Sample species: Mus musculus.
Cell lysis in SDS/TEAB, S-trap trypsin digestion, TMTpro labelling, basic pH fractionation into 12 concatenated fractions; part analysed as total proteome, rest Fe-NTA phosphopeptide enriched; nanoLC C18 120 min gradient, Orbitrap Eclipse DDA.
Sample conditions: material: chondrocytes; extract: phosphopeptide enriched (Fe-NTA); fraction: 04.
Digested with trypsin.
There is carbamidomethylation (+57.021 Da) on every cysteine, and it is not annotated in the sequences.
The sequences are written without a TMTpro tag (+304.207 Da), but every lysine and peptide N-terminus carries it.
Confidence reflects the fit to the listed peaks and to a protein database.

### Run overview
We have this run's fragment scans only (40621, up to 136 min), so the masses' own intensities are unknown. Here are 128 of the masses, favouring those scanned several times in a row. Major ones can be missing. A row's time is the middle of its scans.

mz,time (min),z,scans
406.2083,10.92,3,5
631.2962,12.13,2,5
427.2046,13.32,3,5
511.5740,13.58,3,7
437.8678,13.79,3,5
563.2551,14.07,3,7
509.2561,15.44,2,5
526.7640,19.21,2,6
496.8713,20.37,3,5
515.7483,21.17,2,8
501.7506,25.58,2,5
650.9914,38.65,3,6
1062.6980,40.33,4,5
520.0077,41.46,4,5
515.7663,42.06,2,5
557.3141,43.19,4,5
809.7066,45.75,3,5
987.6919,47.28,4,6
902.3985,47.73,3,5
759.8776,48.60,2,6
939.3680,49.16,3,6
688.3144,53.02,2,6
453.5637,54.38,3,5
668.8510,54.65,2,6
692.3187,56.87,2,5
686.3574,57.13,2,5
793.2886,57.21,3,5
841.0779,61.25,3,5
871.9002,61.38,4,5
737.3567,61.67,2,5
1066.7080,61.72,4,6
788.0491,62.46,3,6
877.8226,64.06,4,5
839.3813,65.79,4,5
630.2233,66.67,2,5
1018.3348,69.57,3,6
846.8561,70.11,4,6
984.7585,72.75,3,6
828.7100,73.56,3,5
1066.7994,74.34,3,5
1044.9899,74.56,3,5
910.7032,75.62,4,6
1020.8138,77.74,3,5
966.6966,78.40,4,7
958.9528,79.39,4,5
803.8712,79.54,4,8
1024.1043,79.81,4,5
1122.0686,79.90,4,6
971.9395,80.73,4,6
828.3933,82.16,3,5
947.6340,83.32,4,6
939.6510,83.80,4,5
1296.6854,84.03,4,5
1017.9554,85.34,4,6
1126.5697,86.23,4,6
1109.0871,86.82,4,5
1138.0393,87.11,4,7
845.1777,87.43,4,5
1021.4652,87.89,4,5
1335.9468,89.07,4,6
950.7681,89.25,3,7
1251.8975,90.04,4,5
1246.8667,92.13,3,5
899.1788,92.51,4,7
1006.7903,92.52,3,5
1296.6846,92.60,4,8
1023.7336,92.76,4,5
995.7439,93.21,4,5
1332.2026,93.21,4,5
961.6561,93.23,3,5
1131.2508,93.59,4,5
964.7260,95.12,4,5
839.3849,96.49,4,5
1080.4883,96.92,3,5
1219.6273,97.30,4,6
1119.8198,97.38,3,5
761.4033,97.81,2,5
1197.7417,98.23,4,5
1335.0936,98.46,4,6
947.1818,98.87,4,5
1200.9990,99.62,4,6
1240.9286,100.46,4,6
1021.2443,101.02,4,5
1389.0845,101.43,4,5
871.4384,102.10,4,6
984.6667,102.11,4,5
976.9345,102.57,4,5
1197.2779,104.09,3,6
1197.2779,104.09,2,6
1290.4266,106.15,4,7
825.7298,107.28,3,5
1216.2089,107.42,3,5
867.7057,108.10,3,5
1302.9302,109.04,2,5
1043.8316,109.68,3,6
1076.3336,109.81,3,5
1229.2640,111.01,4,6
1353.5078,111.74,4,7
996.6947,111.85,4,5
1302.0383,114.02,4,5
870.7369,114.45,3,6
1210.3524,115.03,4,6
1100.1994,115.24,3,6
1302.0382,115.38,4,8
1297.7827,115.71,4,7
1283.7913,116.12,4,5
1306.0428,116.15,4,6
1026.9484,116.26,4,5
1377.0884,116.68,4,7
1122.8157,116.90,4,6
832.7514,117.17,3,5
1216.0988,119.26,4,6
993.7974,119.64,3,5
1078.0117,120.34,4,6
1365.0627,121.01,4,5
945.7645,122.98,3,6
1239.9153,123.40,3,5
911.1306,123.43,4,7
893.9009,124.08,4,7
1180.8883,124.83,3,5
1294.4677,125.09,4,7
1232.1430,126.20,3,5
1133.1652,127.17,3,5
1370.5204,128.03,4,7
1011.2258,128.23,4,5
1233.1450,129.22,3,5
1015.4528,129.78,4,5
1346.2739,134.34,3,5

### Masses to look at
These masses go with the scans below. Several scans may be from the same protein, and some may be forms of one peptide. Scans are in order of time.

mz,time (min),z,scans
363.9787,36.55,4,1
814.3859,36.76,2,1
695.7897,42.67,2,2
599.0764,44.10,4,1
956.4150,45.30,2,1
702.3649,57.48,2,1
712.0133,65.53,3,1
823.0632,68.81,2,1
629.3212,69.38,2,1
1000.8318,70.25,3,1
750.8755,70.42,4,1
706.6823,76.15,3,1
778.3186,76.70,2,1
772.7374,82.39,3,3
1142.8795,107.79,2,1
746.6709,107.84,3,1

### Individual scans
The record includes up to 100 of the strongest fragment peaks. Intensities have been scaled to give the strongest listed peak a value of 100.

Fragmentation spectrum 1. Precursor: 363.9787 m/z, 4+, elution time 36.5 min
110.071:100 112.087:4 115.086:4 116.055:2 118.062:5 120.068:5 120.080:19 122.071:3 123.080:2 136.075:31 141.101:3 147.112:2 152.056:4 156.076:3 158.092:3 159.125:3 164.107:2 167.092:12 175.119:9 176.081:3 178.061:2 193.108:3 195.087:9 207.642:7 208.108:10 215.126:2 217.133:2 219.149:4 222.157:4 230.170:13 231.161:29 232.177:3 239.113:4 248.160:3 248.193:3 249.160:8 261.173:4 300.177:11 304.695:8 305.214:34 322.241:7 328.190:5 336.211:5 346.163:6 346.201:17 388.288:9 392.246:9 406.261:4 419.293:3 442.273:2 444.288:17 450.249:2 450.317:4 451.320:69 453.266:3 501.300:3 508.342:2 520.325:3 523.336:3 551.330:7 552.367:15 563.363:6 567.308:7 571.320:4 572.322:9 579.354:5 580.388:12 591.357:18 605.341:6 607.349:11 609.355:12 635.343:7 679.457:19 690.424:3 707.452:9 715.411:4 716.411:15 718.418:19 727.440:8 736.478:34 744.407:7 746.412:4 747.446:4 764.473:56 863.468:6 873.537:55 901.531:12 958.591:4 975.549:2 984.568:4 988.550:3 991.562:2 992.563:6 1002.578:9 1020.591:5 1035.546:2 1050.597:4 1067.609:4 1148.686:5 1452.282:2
Best candidate: RFVGHTK
Match probability: 0.99
Ion assignments: H immonium (110.071), R-NH3 immonium (112.087), F immonium (120.080), int. GH-CO (167.092), int. GH (195.087), b1²⁺ (231.161), int. HT (239.113), b2²⁺ (304.695), tag ion (305.214), y3-H2O²⁺ (336.211), y1 (451.320), y2 (552.367), a2 (580.388), b2-NH3 (591.357), a3 (679.457), b3-NH3 (690.424), b3 (707.452), a4 (736.478), b4-NH3 (747.446), b4 (764.473), a5 (873.537), b5 (901.531), y6-NH3 (975.549), b6-H2O (984.568), b6 (1002.578)

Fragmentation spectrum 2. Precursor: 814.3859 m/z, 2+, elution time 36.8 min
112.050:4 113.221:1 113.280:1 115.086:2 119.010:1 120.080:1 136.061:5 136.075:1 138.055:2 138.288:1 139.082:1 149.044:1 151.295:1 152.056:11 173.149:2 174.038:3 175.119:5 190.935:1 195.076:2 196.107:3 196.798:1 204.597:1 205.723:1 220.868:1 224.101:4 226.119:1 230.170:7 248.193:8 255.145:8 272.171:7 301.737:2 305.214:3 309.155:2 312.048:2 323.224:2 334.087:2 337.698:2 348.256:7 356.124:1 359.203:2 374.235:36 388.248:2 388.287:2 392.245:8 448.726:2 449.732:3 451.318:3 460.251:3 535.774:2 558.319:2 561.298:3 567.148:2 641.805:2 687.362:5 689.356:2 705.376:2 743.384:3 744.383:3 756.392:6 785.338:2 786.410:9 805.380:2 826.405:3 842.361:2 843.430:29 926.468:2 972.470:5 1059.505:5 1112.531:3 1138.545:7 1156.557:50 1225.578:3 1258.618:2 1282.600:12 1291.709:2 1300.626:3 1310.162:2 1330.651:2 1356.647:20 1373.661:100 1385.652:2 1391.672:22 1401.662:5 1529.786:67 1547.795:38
Best candidate: S(+79.97)PSEGPGATTSPR
Match probability: 0.99
Ion assignments: y1 (175.119), int. PGA (226.119), y2-NH3 (255.145), y2 (272.171), tag ion (305.214), y3 (359.203), y4 (460.251), b3-H3PO4 (558.319), y5 (561.298), b4-H3PO4 (687.362), y7 (689.356), b5-H3PO4 (744.383), b4 (785.338), y8 (786.410), parent-H2O²⁺ (805.380), y9-NH3 (826.405), b5 (842.361), y9 (843.430), y10 (972.470), y11 (1059.505), y12-H2O (1138.545), y12 (1156.557), b11-H3PO4 (1258.618)

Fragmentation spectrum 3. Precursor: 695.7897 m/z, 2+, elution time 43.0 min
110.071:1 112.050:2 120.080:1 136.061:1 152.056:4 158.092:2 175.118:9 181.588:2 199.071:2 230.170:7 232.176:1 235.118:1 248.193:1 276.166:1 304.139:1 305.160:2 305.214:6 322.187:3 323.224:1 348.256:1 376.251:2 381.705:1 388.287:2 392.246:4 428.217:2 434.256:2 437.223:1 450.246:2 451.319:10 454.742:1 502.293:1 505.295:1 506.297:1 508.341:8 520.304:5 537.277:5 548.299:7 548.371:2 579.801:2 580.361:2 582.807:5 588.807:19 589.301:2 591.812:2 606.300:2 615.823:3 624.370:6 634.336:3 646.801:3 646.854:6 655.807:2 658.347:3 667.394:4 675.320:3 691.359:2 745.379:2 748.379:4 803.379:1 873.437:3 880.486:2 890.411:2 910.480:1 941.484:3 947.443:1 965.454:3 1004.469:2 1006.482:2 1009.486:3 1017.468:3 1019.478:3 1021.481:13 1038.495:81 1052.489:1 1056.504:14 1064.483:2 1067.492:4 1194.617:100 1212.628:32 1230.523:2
Best candidate: SQS(+79.97)S(+79.97)SQFR
Match probability: 0.85
Ion assignments: F immonium (120.080), y1-NH3 (158.092), y1 (175.118), y2-NH3 (305.160), tag ion (305.214), y2 (322.187), b1 (392.246), y3 (450.246), b2-H2O (502.293), b2 (520.304), y4 (537.277), y5-H3PO4 (606.300), parent-H3PO4²⁺ (646.801)

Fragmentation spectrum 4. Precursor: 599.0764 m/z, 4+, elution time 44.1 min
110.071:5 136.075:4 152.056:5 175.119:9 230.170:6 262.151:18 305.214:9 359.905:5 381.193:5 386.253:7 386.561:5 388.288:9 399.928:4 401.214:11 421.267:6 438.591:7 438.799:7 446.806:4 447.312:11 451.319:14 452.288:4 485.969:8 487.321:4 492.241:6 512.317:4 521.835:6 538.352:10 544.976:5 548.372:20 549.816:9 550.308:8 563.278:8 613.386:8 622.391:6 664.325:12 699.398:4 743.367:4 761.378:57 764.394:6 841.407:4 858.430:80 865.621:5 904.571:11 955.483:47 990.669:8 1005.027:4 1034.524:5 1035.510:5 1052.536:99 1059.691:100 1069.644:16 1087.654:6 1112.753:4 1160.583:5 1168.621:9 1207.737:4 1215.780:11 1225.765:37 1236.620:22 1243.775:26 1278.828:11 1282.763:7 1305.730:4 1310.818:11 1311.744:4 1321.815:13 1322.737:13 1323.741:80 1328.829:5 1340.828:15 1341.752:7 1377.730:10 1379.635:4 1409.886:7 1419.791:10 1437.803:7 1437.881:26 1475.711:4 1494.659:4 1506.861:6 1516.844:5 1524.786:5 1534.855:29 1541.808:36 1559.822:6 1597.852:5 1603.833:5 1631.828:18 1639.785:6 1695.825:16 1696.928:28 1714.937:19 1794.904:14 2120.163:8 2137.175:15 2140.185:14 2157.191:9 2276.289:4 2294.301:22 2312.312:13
Best candidate: RKPS(+79.97)PSPPPPTATESR
Match probability: 0.98
Ion assignments: y1 (175.119), y2 (262.151), tag ion (305.214), y7²⁺ (381.193), b4³⁺ (386.561), b2-NH3²⁺ (438.799), b2²⁺ (447.312), b3-NH3²⁺ (487.321), y4 (492.241), b9³⁺ (544.976), y5 (563.278), b6-H3PO4²⁺ (622.391), y6 (664.325), y7-H2O (743.367), y7 (761.378), y8-NH3 (841.407), y8 (858.430), a2 (865.621), y9 (955.483), b3 (990.669), y10-H2O (1034.524), y10-NH3 (1035.510), y10 (1052.536), b4-H3PO4 (1059.691), y12 (1236.620), b6-H3PO4 (1243.775), b6-H2O (1323.741), b7-H3PO4 (1340.828), b6 (1341.752), b8-H3PO4 (1437.881)

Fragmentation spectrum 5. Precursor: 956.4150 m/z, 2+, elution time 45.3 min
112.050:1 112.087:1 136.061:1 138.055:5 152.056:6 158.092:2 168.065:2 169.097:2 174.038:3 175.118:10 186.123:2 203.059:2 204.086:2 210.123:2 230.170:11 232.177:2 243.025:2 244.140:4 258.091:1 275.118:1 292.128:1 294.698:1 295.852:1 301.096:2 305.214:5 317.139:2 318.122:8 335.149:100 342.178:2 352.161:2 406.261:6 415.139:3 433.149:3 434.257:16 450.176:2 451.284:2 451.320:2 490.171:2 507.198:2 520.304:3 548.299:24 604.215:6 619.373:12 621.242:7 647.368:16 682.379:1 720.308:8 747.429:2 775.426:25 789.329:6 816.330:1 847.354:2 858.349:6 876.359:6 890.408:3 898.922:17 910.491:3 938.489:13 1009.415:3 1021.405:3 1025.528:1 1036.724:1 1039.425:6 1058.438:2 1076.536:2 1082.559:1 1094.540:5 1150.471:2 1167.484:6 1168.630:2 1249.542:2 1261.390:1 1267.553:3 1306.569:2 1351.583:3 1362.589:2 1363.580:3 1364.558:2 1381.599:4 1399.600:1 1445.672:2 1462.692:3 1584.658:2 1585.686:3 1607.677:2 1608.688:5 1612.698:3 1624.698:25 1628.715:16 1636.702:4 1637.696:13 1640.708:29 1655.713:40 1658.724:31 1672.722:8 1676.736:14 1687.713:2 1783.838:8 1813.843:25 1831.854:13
Best candidate: ENVQYSS(+79.97)VNGDCR
Match probability: 0.90
Not ruled out: ENVQYS(+79.97)SVNGDCR (0.05)
The peaks do not settle the modification site.
Ion assignments (top candidate): R-NH3 immonium (112.087), y1-NH3 (158.092), y1 (175.118), int. QY (292.128), tag ion (305.214), y2-H2O (317.139), y2-NH3 (318.122), y2 (335.149), int. NVQ (342.178), a1 (406.261), y3-NH3 (433.149), b1 (434.257), y3 (450.176), y4-NH3 (490.171), y4 (507.198), a2 (520.304), b2 (548.299), y5-NH3 (604.215), a3 (619.373), y5 (621.242), b3 (647.368), y6 (720.308), a4 (747.429), b4 (775.426), y7-H3PO4 (789.329), y8-H3PO4 (876.359), a5 (910.491), b5 (938.489), b6 (1025.528), y9-H3PO4 (1039.425), b7-H3PO4 (1094.540), y10-H3PO4 (1167.484)

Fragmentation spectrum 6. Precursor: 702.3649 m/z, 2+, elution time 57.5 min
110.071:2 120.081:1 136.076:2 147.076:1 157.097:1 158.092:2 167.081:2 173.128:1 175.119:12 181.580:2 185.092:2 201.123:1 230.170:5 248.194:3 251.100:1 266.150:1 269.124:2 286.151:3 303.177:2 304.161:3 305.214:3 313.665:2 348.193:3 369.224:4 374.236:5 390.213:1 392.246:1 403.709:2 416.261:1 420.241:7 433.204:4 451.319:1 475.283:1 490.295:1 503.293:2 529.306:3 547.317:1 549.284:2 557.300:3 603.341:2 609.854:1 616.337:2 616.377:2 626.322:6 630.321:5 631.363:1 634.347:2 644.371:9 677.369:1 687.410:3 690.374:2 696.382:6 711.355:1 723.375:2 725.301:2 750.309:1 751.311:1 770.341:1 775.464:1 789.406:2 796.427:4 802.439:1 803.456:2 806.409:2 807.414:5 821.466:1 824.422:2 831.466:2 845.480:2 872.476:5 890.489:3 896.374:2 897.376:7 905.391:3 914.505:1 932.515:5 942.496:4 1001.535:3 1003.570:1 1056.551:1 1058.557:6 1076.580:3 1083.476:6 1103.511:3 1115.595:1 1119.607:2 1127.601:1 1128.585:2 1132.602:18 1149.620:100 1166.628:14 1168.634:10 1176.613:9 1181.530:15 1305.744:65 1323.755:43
Best candidate: S(+79.97)TQSLSLQR
Match probability: 0.75
Not ruled out: ST(+79.97)QSLSLQR (0.10)
The peaks do not settle the modification site.
Ion assignments (top candidate): y1-NH3 (158.092), y1 (175.119), y2-NH3 (286.151), y2 (303.177), tag ion (305.214), y3 (416.261), b2-H3PO4 (475.283), y4 (503.293), b3-H3PO4 (603.341), y5 (616.377), b4-H3PO4 (690.374), b4-H2O (770.341), b5-H3PO4 (803.456), y7 (831.466), b6-H3PO4 (890.489), y8-H2O (914.505), y8 (932.515), b7-H3PO4 (1003.570)

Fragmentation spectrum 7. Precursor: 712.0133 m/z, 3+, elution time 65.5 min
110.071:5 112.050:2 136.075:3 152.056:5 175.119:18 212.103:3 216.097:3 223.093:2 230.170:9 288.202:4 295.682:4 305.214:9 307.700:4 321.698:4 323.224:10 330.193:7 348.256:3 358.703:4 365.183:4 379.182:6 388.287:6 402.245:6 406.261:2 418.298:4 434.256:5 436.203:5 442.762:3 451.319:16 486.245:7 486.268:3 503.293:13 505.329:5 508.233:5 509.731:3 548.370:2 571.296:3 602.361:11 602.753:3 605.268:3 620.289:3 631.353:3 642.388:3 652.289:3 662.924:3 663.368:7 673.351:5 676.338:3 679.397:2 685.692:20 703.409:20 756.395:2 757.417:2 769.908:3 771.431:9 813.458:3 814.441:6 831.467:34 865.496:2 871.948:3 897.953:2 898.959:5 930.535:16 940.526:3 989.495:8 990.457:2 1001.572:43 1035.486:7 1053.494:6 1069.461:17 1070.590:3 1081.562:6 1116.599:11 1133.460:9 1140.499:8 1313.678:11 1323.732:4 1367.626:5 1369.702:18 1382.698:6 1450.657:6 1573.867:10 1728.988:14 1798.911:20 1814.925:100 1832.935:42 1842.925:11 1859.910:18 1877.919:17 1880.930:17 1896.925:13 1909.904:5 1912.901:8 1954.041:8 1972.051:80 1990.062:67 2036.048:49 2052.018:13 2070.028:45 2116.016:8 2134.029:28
Best candidate: ERS(+79.97)GGM(+15.99)DAVQTVTGGLR
Match probability: 0.99
Ion assignments: y1 (175.119), int. TGG (216.097), y2 (288.202), b2²⁺ (295.682), tag ion (305.214), b3-H3PO4²⁺ (330.193), b4-H3PO4²⁺ (358.703), b3²⁺ (379.182), y4 (402.245), a1 (406.261), b1 (434.256), b5²⁺ (436.203), y5-NH3 (486.268), y5 (503.293), y6 (602.361), b8²⁺ (602.753), b9²⁺ (652.289), y7 (703.409), y8-H2O (813.458), y8-NH3 (814.441), y8 (831.467), y9 (930.535), y10 (1001.572), b7-H3PO4 (1035.486), b7-CH4SO (1069.461), y11 (1116.599), b7 (1133.460), b8-CH4SO (1140.499), y14-CH4SO (1313.678), b10-CH4SO (1367.626), parent (2134.029)

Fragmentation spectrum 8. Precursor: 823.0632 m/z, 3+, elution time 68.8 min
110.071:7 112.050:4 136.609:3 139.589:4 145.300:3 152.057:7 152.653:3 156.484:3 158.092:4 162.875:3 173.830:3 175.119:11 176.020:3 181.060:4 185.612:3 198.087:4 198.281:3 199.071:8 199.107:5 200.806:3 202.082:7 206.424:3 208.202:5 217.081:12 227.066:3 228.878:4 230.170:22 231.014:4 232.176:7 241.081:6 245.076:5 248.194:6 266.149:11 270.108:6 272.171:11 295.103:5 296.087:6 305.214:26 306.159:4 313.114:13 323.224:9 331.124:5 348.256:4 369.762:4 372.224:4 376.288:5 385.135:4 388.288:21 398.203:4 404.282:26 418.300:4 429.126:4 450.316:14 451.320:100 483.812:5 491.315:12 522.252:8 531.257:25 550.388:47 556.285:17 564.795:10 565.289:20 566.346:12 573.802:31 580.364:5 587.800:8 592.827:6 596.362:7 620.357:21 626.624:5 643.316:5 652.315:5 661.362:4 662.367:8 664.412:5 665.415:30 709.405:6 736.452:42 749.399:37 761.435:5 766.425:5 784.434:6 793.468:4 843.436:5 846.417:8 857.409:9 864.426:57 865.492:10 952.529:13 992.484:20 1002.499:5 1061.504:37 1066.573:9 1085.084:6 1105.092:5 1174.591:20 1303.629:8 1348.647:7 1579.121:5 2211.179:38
Best candidate: VSEEDQS(+79.97)LENSEADVK
Match probability: 0.99
Ion assignments: int. SE-H2O (199.071), int. NS (202.082), int. SE (217.081), int. ED-H2O (227.066), int. ED (245.076), tag ion (305.214), int. ENS-H2O (313.114), int. ENS (331.124), a1 (376.288), b1 (404.282), y1 (451.320), b2 (491.315), y2 (550.388), b3 (620.357), y3 (665.415), y4 (736.452), b4 (749.399), b5-H2O (846.417), b5 (864.426), y5 (865.492), y6 (952.529), b6 (992.484), b7-H3PO4 (1061.504), y7 (1066.573), b8-H3PO4 (1174.591), b9-H3PO4 (1303.629)

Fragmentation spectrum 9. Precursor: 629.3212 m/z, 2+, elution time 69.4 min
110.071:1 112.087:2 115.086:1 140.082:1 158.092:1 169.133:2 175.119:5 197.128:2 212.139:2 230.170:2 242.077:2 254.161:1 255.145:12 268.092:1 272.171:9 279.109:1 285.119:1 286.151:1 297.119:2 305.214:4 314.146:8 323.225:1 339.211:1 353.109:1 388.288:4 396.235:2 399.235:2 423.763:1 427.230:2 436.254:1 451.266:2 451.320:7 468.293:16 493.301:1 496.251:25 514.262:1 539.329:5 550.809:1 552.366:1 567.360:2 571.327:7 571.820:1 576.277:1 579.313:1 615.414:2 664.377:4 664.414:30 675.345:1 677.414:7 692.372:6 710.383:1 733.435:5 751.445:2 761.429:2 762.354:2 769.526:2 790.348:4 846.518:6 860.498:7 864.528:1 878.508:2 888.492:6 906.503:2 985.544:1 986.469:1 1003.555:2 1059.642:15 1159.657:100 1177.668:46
Best candidate: CVQT(+79.97)IPR
Match probability: 0.40
Ion assignments: R-NH3 immonium (112.087), y1-NH3 (158.092), y1 (175.119), y2-H2O (254.161), y2-NH3 (255.145), y2 (272.171), tag ion (305.214), y4-H3PO4 (468.293), a3 (664.377), b3-NH3 (675.345), b3 (692.372), b5-H3PO4 (888.492), b6-H3PO4 (985.544), b5 (986.469)

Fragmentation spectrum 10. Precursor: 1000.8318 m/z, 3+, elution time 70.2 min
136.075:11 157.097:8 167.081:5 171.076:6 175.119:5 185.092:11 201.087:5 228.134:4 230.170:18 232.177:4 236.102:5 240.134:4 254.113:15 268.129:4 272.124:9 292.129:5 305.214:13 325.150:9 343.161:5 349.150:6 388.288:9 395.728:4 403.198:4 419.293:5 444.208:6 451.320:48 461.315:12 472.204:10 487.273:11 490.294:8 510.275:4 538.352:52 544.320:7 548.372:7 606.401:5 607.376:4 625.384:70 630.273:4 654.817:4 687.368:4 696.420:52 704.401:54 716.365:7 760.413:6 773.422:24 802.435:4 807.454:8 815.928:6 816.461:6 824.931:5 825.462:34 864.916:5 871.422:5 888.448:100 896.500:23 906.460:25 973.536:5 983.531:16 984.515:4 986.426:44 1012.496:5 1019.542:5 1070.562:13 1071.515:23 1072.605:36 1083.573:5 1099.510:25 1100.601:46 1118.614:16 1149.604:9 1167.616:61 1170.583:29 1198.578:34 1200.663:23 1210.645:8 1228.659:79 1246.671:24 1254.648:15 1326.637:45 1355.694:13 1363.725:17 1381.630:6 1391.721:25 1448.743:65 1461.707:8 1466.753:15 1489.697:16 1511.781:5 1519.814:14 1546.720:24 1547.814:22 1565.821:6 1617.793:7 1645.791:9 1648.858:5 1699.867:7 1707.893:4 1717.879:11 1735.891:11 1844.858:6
Best candidate: RQDS(+79.97)DLVQYGVTSPSSAEASSK
Match probability: 0.99
Ion assignments: Y immonium (136.075), int. GV (157.097), int. SP-H2O (167.081), int. SP (185.092), int. AE (201.087), int. VQ (228.134), int. SPS-H2O (254.113), int. SPS (272.124), int. QY (292.129), tag ion (305.214), int. PSSA (343.161), int. QYG (349.150), y1 (451.320), b1 (461.315), int. PSSAE (472.204), y2 (538.352), y3-H2O (607.376), y3 (625.384), b8-H2O²⁺ (654.817), b3-NH3 (687.368), y4 (696.420), b3 (704.401), b4-H3PO4 (773.422), y5-H2O (807.454), b12-H3PO4²⁺ (824.931), y5 (825.462), b12-H2O²⁺ (864.916), b5-H3PO4 (888.448), y6 (896.500), y7 (983.531), b5 (986.426), y8 (1070.562), a6 (1071.515), b6 (1099.510), b7-H3PO4 (1100.601), y9-H2O (1149.604), y9 (1167.616), a7 (1170.583), b7 (1198.578), b8-H3PO4 (1228.659), y10 (1254.648), b8 (1326.637), y11 (1355.694), b9-H3PO4 (1391.721), b10-H3PO4 (1448.743), a9 (1461.707), b9 (1489.697), y13 (1511.781), b10 (1546.720), b11-H3PO4 (1547.814), a11 (1617.793), b11 (1645.791), b12-H3PO4 (1648.858), b13-H3PO4 (1735.891)

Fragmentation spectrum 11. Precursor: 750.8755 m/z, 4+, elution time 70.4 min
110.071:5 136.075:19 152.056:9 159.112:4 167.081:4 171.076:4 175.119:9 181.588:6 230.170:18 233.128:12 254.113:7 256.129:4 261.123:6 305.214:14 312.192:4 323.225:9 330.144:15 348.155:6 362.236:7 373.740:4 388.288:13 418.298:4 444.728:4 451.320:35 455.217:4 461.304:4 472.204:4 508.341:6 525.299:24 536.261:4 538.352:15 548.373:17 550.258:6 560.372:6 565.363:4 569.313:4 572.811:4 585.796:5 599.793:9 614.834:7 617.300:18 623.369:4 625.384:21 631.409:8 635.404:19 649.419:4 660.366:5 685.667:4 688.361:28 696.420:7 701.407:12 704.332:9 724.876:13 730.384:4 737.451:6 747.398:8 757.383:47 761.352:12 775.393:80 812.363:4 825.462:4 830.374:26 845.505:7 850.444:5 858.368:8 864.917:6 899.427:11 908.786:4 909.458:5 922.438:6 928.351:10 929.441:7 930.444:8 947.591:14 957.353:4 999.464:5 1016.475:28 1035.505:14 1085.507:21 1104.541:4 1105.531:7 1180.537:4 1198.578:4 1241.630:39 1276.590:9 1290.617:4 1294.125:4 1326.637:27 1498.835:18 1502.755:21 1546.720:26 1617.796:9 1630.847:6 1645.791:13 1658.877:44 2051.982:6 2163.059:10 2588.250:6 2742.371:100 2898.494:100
The same neutral mass as scan 10, in a different charge state and at about the same time. Shared peaks include that scan's b8, b10, b11, y1, y2, y3, y4 and y5.
Best candidate: RQDS(+79.97)DLVQYGVTSPSSAEASSK
Match probability: 0.99
Ion assignments: Y immonium (136.075), tag ion (305.214), b5-H3PO4²⁺ (444.728), y1 (451.320), y2 (538.352), b6²⁺ (550.258), b7²⁺ (599.793), b8-H3PO4²⁺ (614.834), y3 (625.384), y4 (696.420), b10-H3PO4²⁺ (724.876), y13-H2O²⁺ (747.398), y5 (825.462), b12-H2O²⁺ (864.917), b7 (1198.578), b8 (1326.637), b10 (1546.720), a11 (1617.796), b11 (1645.791)

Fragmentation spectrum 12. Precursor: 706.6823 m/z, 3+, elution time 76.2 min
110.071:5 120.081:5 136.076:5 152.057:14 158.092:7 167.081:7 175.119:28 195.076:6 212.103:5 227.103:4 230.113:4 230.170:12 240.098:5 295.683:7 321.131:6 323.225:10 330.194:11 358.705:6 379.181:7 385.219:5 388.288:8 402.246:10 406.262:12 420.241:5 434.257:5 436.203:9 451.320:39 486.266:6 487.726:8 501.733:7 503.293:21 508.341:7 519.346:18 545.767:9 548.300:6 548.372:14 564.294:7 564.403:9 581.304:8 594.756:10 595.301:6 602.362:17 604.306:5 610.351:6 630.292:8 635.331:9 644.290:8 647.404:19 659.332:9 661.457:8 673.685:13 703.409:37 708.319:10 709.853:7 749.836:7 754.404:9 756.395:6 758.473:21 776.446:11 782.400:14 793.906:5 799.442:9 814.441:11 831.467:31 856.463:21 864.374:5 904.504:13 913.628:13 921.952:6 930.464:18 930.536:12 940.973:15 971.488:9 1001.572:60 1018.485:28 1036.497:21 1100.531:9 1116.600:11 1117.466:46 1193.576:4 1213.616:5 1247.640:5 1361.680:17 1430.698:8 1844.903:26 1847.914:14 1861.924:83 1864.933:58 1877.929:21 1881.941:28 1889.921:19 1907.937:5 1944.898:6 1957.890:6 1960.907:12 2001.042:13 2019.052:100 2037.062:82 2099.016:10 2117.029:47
Compared with scan 7, the neutral mass is about 15.99 Da lighter. Shared peaks include scan 7's y4, y5, y6, y7, y8, y9, y10 and y11. Moved by the same mass, divided by the ion's charge: scan 7's b7 to 1117.466, b8²⁺ to 594.756, b9²⁺ to 644.290.
Best candidate: ERS(+79.97)GGMDAVQTVTGGLR
Match probability: 0.99
Ion assignments: y1-NH3 (158.092), y1 (175.119), b2²⁺ (295.683), b3-H3PO4²⁺ (330.194), b4-H3PO4²⁺ (358.705), b3²⁺ (379.181), y4-NH3 (385.219), y4 (402.246), a1 (406.262), b1 (434.257), b5²⁺ (436.203), y5-NH3 (486.266), y5 (503.293), b8-H3PO4²⁺ (545.767), b8²⁺ (594.756), b9-H3PO4²⁺ (595.301), y6 (602.362), b9²⁺ (644.290), b10-H3PO4²⁺ (659.332), y7 (703.409), b10²⁺ (708.319), b11-H3PO4²⁺ (709.853), b11-H2O²⁺ (749.836), y16-H3PO4²⁺ (793.906), y8-NH3 (814.441), y8 (831.467), y9 (930.536), y10 (1001.572), y11 (1116.600), b7 (1117.466), y12 (1247.640), y14 (1361.680), y15-H3PO4 (1430.698)

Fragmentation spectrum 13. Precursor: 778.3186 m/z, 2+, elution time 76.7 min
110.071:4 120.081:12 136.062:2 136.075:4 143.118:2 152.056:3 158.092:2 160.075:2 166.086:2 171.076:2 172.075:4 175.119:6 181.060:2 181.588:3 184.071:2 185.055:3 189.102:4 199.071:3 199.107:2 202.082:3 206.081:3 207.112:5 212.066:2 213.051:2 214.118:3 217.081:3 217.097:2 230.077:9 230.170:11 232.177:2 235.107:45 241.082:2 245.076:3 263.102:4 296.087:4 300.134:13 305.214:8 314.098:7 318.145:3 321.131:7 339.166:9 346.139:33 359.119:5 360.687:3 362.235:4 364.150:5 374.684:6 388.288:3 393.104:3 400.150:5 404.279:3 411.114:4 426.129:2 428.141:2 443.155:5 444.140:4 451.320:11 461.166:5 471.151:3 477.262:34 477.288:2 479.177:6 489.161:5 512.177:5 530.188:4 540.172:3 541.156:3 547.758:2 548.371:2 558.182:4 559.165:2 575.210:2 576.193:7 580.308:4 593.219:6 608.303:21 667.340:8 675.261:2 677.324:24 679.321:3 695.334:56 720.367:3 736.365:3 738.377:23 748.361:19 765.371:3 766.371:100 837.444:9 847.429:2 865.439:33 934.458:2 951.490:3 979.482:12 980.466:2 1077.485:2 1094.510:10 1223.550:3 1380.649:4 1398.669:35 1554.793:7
Best candidate: GDMSAVNDES(+79.97)F
Match probability: 0.99
Ion assignments: F immonium (120.081), y1 (166.086), int. ND-CO (202.082), int. VN (214.118), int. DE-CO (217.081), int. ND (230.077), y2-H3PO4 (235.107), int. DE (245.076), tag ion (305.214), int. NDE (359.119), b1 (362.235), y3-H3PO4 (364.150), b2 (477.262), y4-H3PO4 (479.177), a3 (580.308), y5-H3PO4 (593.219), b3 (608.303), a4 (667.340), b4-H2O (677.324), b4 (695.334), a5 (738.377), b5-H2O (748.361), b5 (766.371), a6 (837.444), b6-H2O (847.429), b6 (865.439), a7 (951.490), b7 (979.482), b8-NH3 (1077.485), b8 (1094.510), b9 (1223.550)

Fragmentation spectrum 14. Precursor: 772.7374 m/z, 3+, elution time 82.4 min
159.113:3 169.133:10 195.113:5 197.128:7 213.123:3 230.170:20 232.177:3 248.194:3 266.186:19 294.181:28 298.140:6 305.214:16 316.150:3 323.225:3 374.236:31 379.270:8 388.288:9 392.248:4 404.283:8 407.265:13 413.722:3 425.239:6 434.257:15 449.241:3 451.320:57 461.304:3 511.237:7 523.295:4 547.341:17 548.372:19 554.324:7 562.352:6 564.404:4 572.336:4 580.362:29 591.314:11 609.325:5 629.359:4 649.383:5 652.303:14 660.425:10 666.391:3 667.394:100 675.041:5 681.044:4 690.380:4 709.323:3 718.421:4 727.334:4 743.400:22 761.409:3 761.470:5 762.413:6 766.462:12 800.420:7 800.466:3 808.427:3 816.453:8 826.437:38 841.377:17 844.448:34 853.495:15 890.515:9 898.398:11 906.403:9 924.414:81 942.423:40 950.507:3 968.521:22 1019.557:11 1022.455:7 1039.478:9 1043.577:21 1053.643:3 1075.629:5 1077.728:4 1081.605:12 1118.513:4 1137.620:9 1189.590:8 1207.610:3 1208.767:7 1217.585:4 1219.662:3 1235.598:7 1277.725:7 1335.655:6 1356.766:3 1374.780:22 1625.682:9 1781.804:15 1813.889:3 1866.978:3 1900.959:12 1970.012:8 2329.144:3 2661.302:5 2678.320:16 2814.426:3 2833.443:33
Best candidate: S(+79.97)PTGNTPPVIDSVSEK
Match probability: 0.95
Ion assignments: int. PV-CO (169.133), int. PP (195.113), int. PV (197.128), int. PPV (294.181), int. IDS-H2O (298.140), tag ion (305.214), int. IDS (316.150), int. PPVI (407.265), int. PVID (425.239), y1 (451.320), y2-H2O (562.352), b3-H3PO4 (572.336), y2 (580.362), int. PPVIDS (609.325), b4-H3PO4 (629.359), y3-H2O (649.383), b3-H2O (652.303), y3 (667.394), b4-H2O (709.323), b4 (727.334), b5-H3PO4 (743.400), y4 (766.462), b5 (841.377), b6-H3PO4 (844.448), y5 (853.495), b6-H2O (924.414), b6 (942.423), y6-H2O (950.507), y6 (968.521), b7-NH3 (1022.455), b7 (1039.478), y7 (1081.605), b8-H2O (1118.513), b9-H3PO4 (1137.620), a9 (1207.610), b9-H2O (1217.585), b9 (1235.598), y9 (1277.725), y10-H2O (1356.766), y10 (1374.780)

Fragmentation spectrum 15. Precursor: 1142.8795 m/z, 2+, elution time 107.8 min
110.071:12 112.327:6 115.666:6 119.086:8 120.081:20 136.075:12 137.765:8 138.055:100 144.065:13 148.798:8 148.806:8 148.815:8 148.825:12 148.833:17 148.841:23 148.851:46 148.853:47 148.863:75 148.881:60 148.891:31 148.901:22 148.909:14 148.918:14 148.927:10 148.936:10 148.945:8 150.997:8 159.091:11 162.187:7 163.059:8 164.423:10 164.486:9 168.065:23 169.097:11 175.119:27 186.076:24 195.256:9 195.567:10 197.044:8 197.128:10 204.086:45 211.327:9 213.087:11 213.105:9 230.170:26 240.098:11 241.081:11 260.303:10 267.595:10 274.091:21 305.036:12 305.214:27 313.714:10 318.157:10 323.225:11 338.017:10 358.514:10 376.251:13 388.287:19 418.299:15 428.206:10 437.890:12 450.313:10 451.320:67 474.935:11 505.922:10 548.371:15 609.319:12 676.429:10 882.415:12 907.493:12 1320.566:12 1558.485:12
Best candidate: not identified

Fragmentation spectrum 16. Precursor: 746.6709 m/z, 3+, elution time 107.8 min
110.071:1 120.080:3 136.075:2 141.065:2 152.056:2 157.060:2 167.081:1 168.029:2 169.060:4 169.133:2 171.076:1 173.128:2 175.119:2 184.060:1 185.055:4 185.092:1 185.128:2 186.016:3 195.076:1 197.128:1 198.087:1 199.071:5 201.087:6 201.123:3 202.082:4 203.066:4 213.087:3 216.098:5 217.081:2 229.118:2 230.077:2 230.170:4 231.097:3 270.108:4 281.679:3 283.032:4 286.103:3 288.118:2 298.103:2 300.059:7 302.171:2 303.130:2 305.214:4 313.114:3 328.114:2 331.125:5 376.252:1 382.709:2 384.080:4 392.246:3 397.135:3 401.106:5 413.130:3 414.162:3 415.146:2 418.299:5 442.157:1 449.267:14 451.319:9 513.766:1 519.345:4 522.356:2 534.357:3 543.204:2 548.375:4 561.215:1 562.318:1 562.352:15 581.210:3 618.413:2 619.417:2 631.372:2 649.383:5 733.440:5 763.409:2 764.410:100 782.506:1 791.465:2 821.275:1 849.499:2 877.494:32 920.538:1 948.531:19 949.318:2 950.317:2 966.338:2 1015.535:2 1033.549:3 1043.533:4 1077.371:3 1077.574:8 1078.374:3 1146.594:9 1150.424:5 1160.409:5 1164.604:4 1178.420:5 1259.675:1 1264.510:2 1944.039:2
Best candidate: SGLSDLAESLTNDTETNS(+79.97)
Match probability: 0.99
Ion assignments: int. LS-CO (173.128), int. SD-H2O (185.055), int. LA (185.128), y1 (186.016), int. TN-H2O (198.087), int. ES-H2O (199.071), int. AE (201.087), int. LS (201.123), y2-H3PO4 (202.082), int. SD (203.066), int. TE-H2O (213.087), int. TN (216.098), int. ES (217.081), int. DL (229.118), int. ND (230.077), int. TE (231.097), int. AES-H2O (270.108), y2-NH3 (283.032), int. AES (288.118), y2 (300.059), int. SLT (302.171), y3-H3PO4 (303.130), tag ion (305.214), int. TND-H2O (313.114), int. TND (331.125), y3-NH3 (384.080), b1 (392.246), y3 (401.106), b2 (449.267), a3 (534.357), b3 (562.352), b4-H2O (631.372), b4 (649.383), b5 (764.410), a6 (849.499), b6 (877.494), a7 (920.538), b7 (948.531), b8 (1077.574), b9-H2O (1146.594), b9 (1164.604), b10-H2O (1259.675)

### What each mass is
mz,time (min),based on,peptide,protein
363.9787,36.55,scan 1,RFVGHTK,Rack1
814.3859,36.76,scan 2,S(+79.97)PSEGPGATTSPR,Apc
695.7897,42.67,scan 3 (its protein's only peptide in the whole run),SQS(+79.97)S(+79.97)SQFR,Ppp2r5e (rests on one peptide)
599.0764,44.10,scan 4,RKPS(+79.97)PSPPPPTATESR,Smarcc1
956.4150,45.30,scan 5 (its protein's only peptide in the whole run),ENVQYSS(+79.97)VNGDCR (site uncertain),Pvr (rests on one peptide)
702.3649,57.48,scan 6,S(+79.97)TQSLSLQR (site uncertain),Ag2
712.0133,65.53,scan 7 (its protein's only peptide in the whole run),ERS(+79.97)GGM(+15.99)DAVQTVTGGLR,Ehd4 (rests on one peptide)
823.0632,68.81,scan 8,VSEEDQS(+79.97)LENSEADVK,Abca2
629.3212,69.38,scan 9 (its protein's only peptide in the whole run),CVQT(+79.97)IPR (only a guess),"Traf5, if the peptide is right (rests on one peptide)"
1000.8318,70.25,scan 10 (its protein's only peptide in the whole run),RQDS(+79.97)DLVQYGVTSPSSAEASSK,Cbx8 (rests on one peptide)
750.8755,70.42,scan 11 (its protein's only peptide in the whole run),RQDS(+79.97)DLVQYGVTSPSSAEASSK,Cbx8 (rests on one peptide)
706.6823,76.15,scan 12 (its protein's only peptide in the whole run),ERS(+79.97)GGMDAVQTVTGGLR,Ehd4 (rests on one peptide)
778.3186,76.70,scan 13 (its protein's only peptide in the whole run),GDMSAVNDES(+79.97)F,Rybp (rests on one peptide)
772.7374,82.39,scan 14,S(+79.97)PTGNTPPVIDSVSEK,Apc
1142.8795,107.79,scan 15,unknown,-
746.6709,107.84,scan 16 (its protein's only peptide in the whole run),SGLSDLAESLTNDTETNS(+79.97),Thoc1 (rests on one peptide)

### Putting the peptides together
- Scans 2 and 14: 2 peptides of Adenomatous polyposis coli protein (Apc, Q61315). These scans cover residues 2260-2272 and 2674-2689 of its 2845 residues.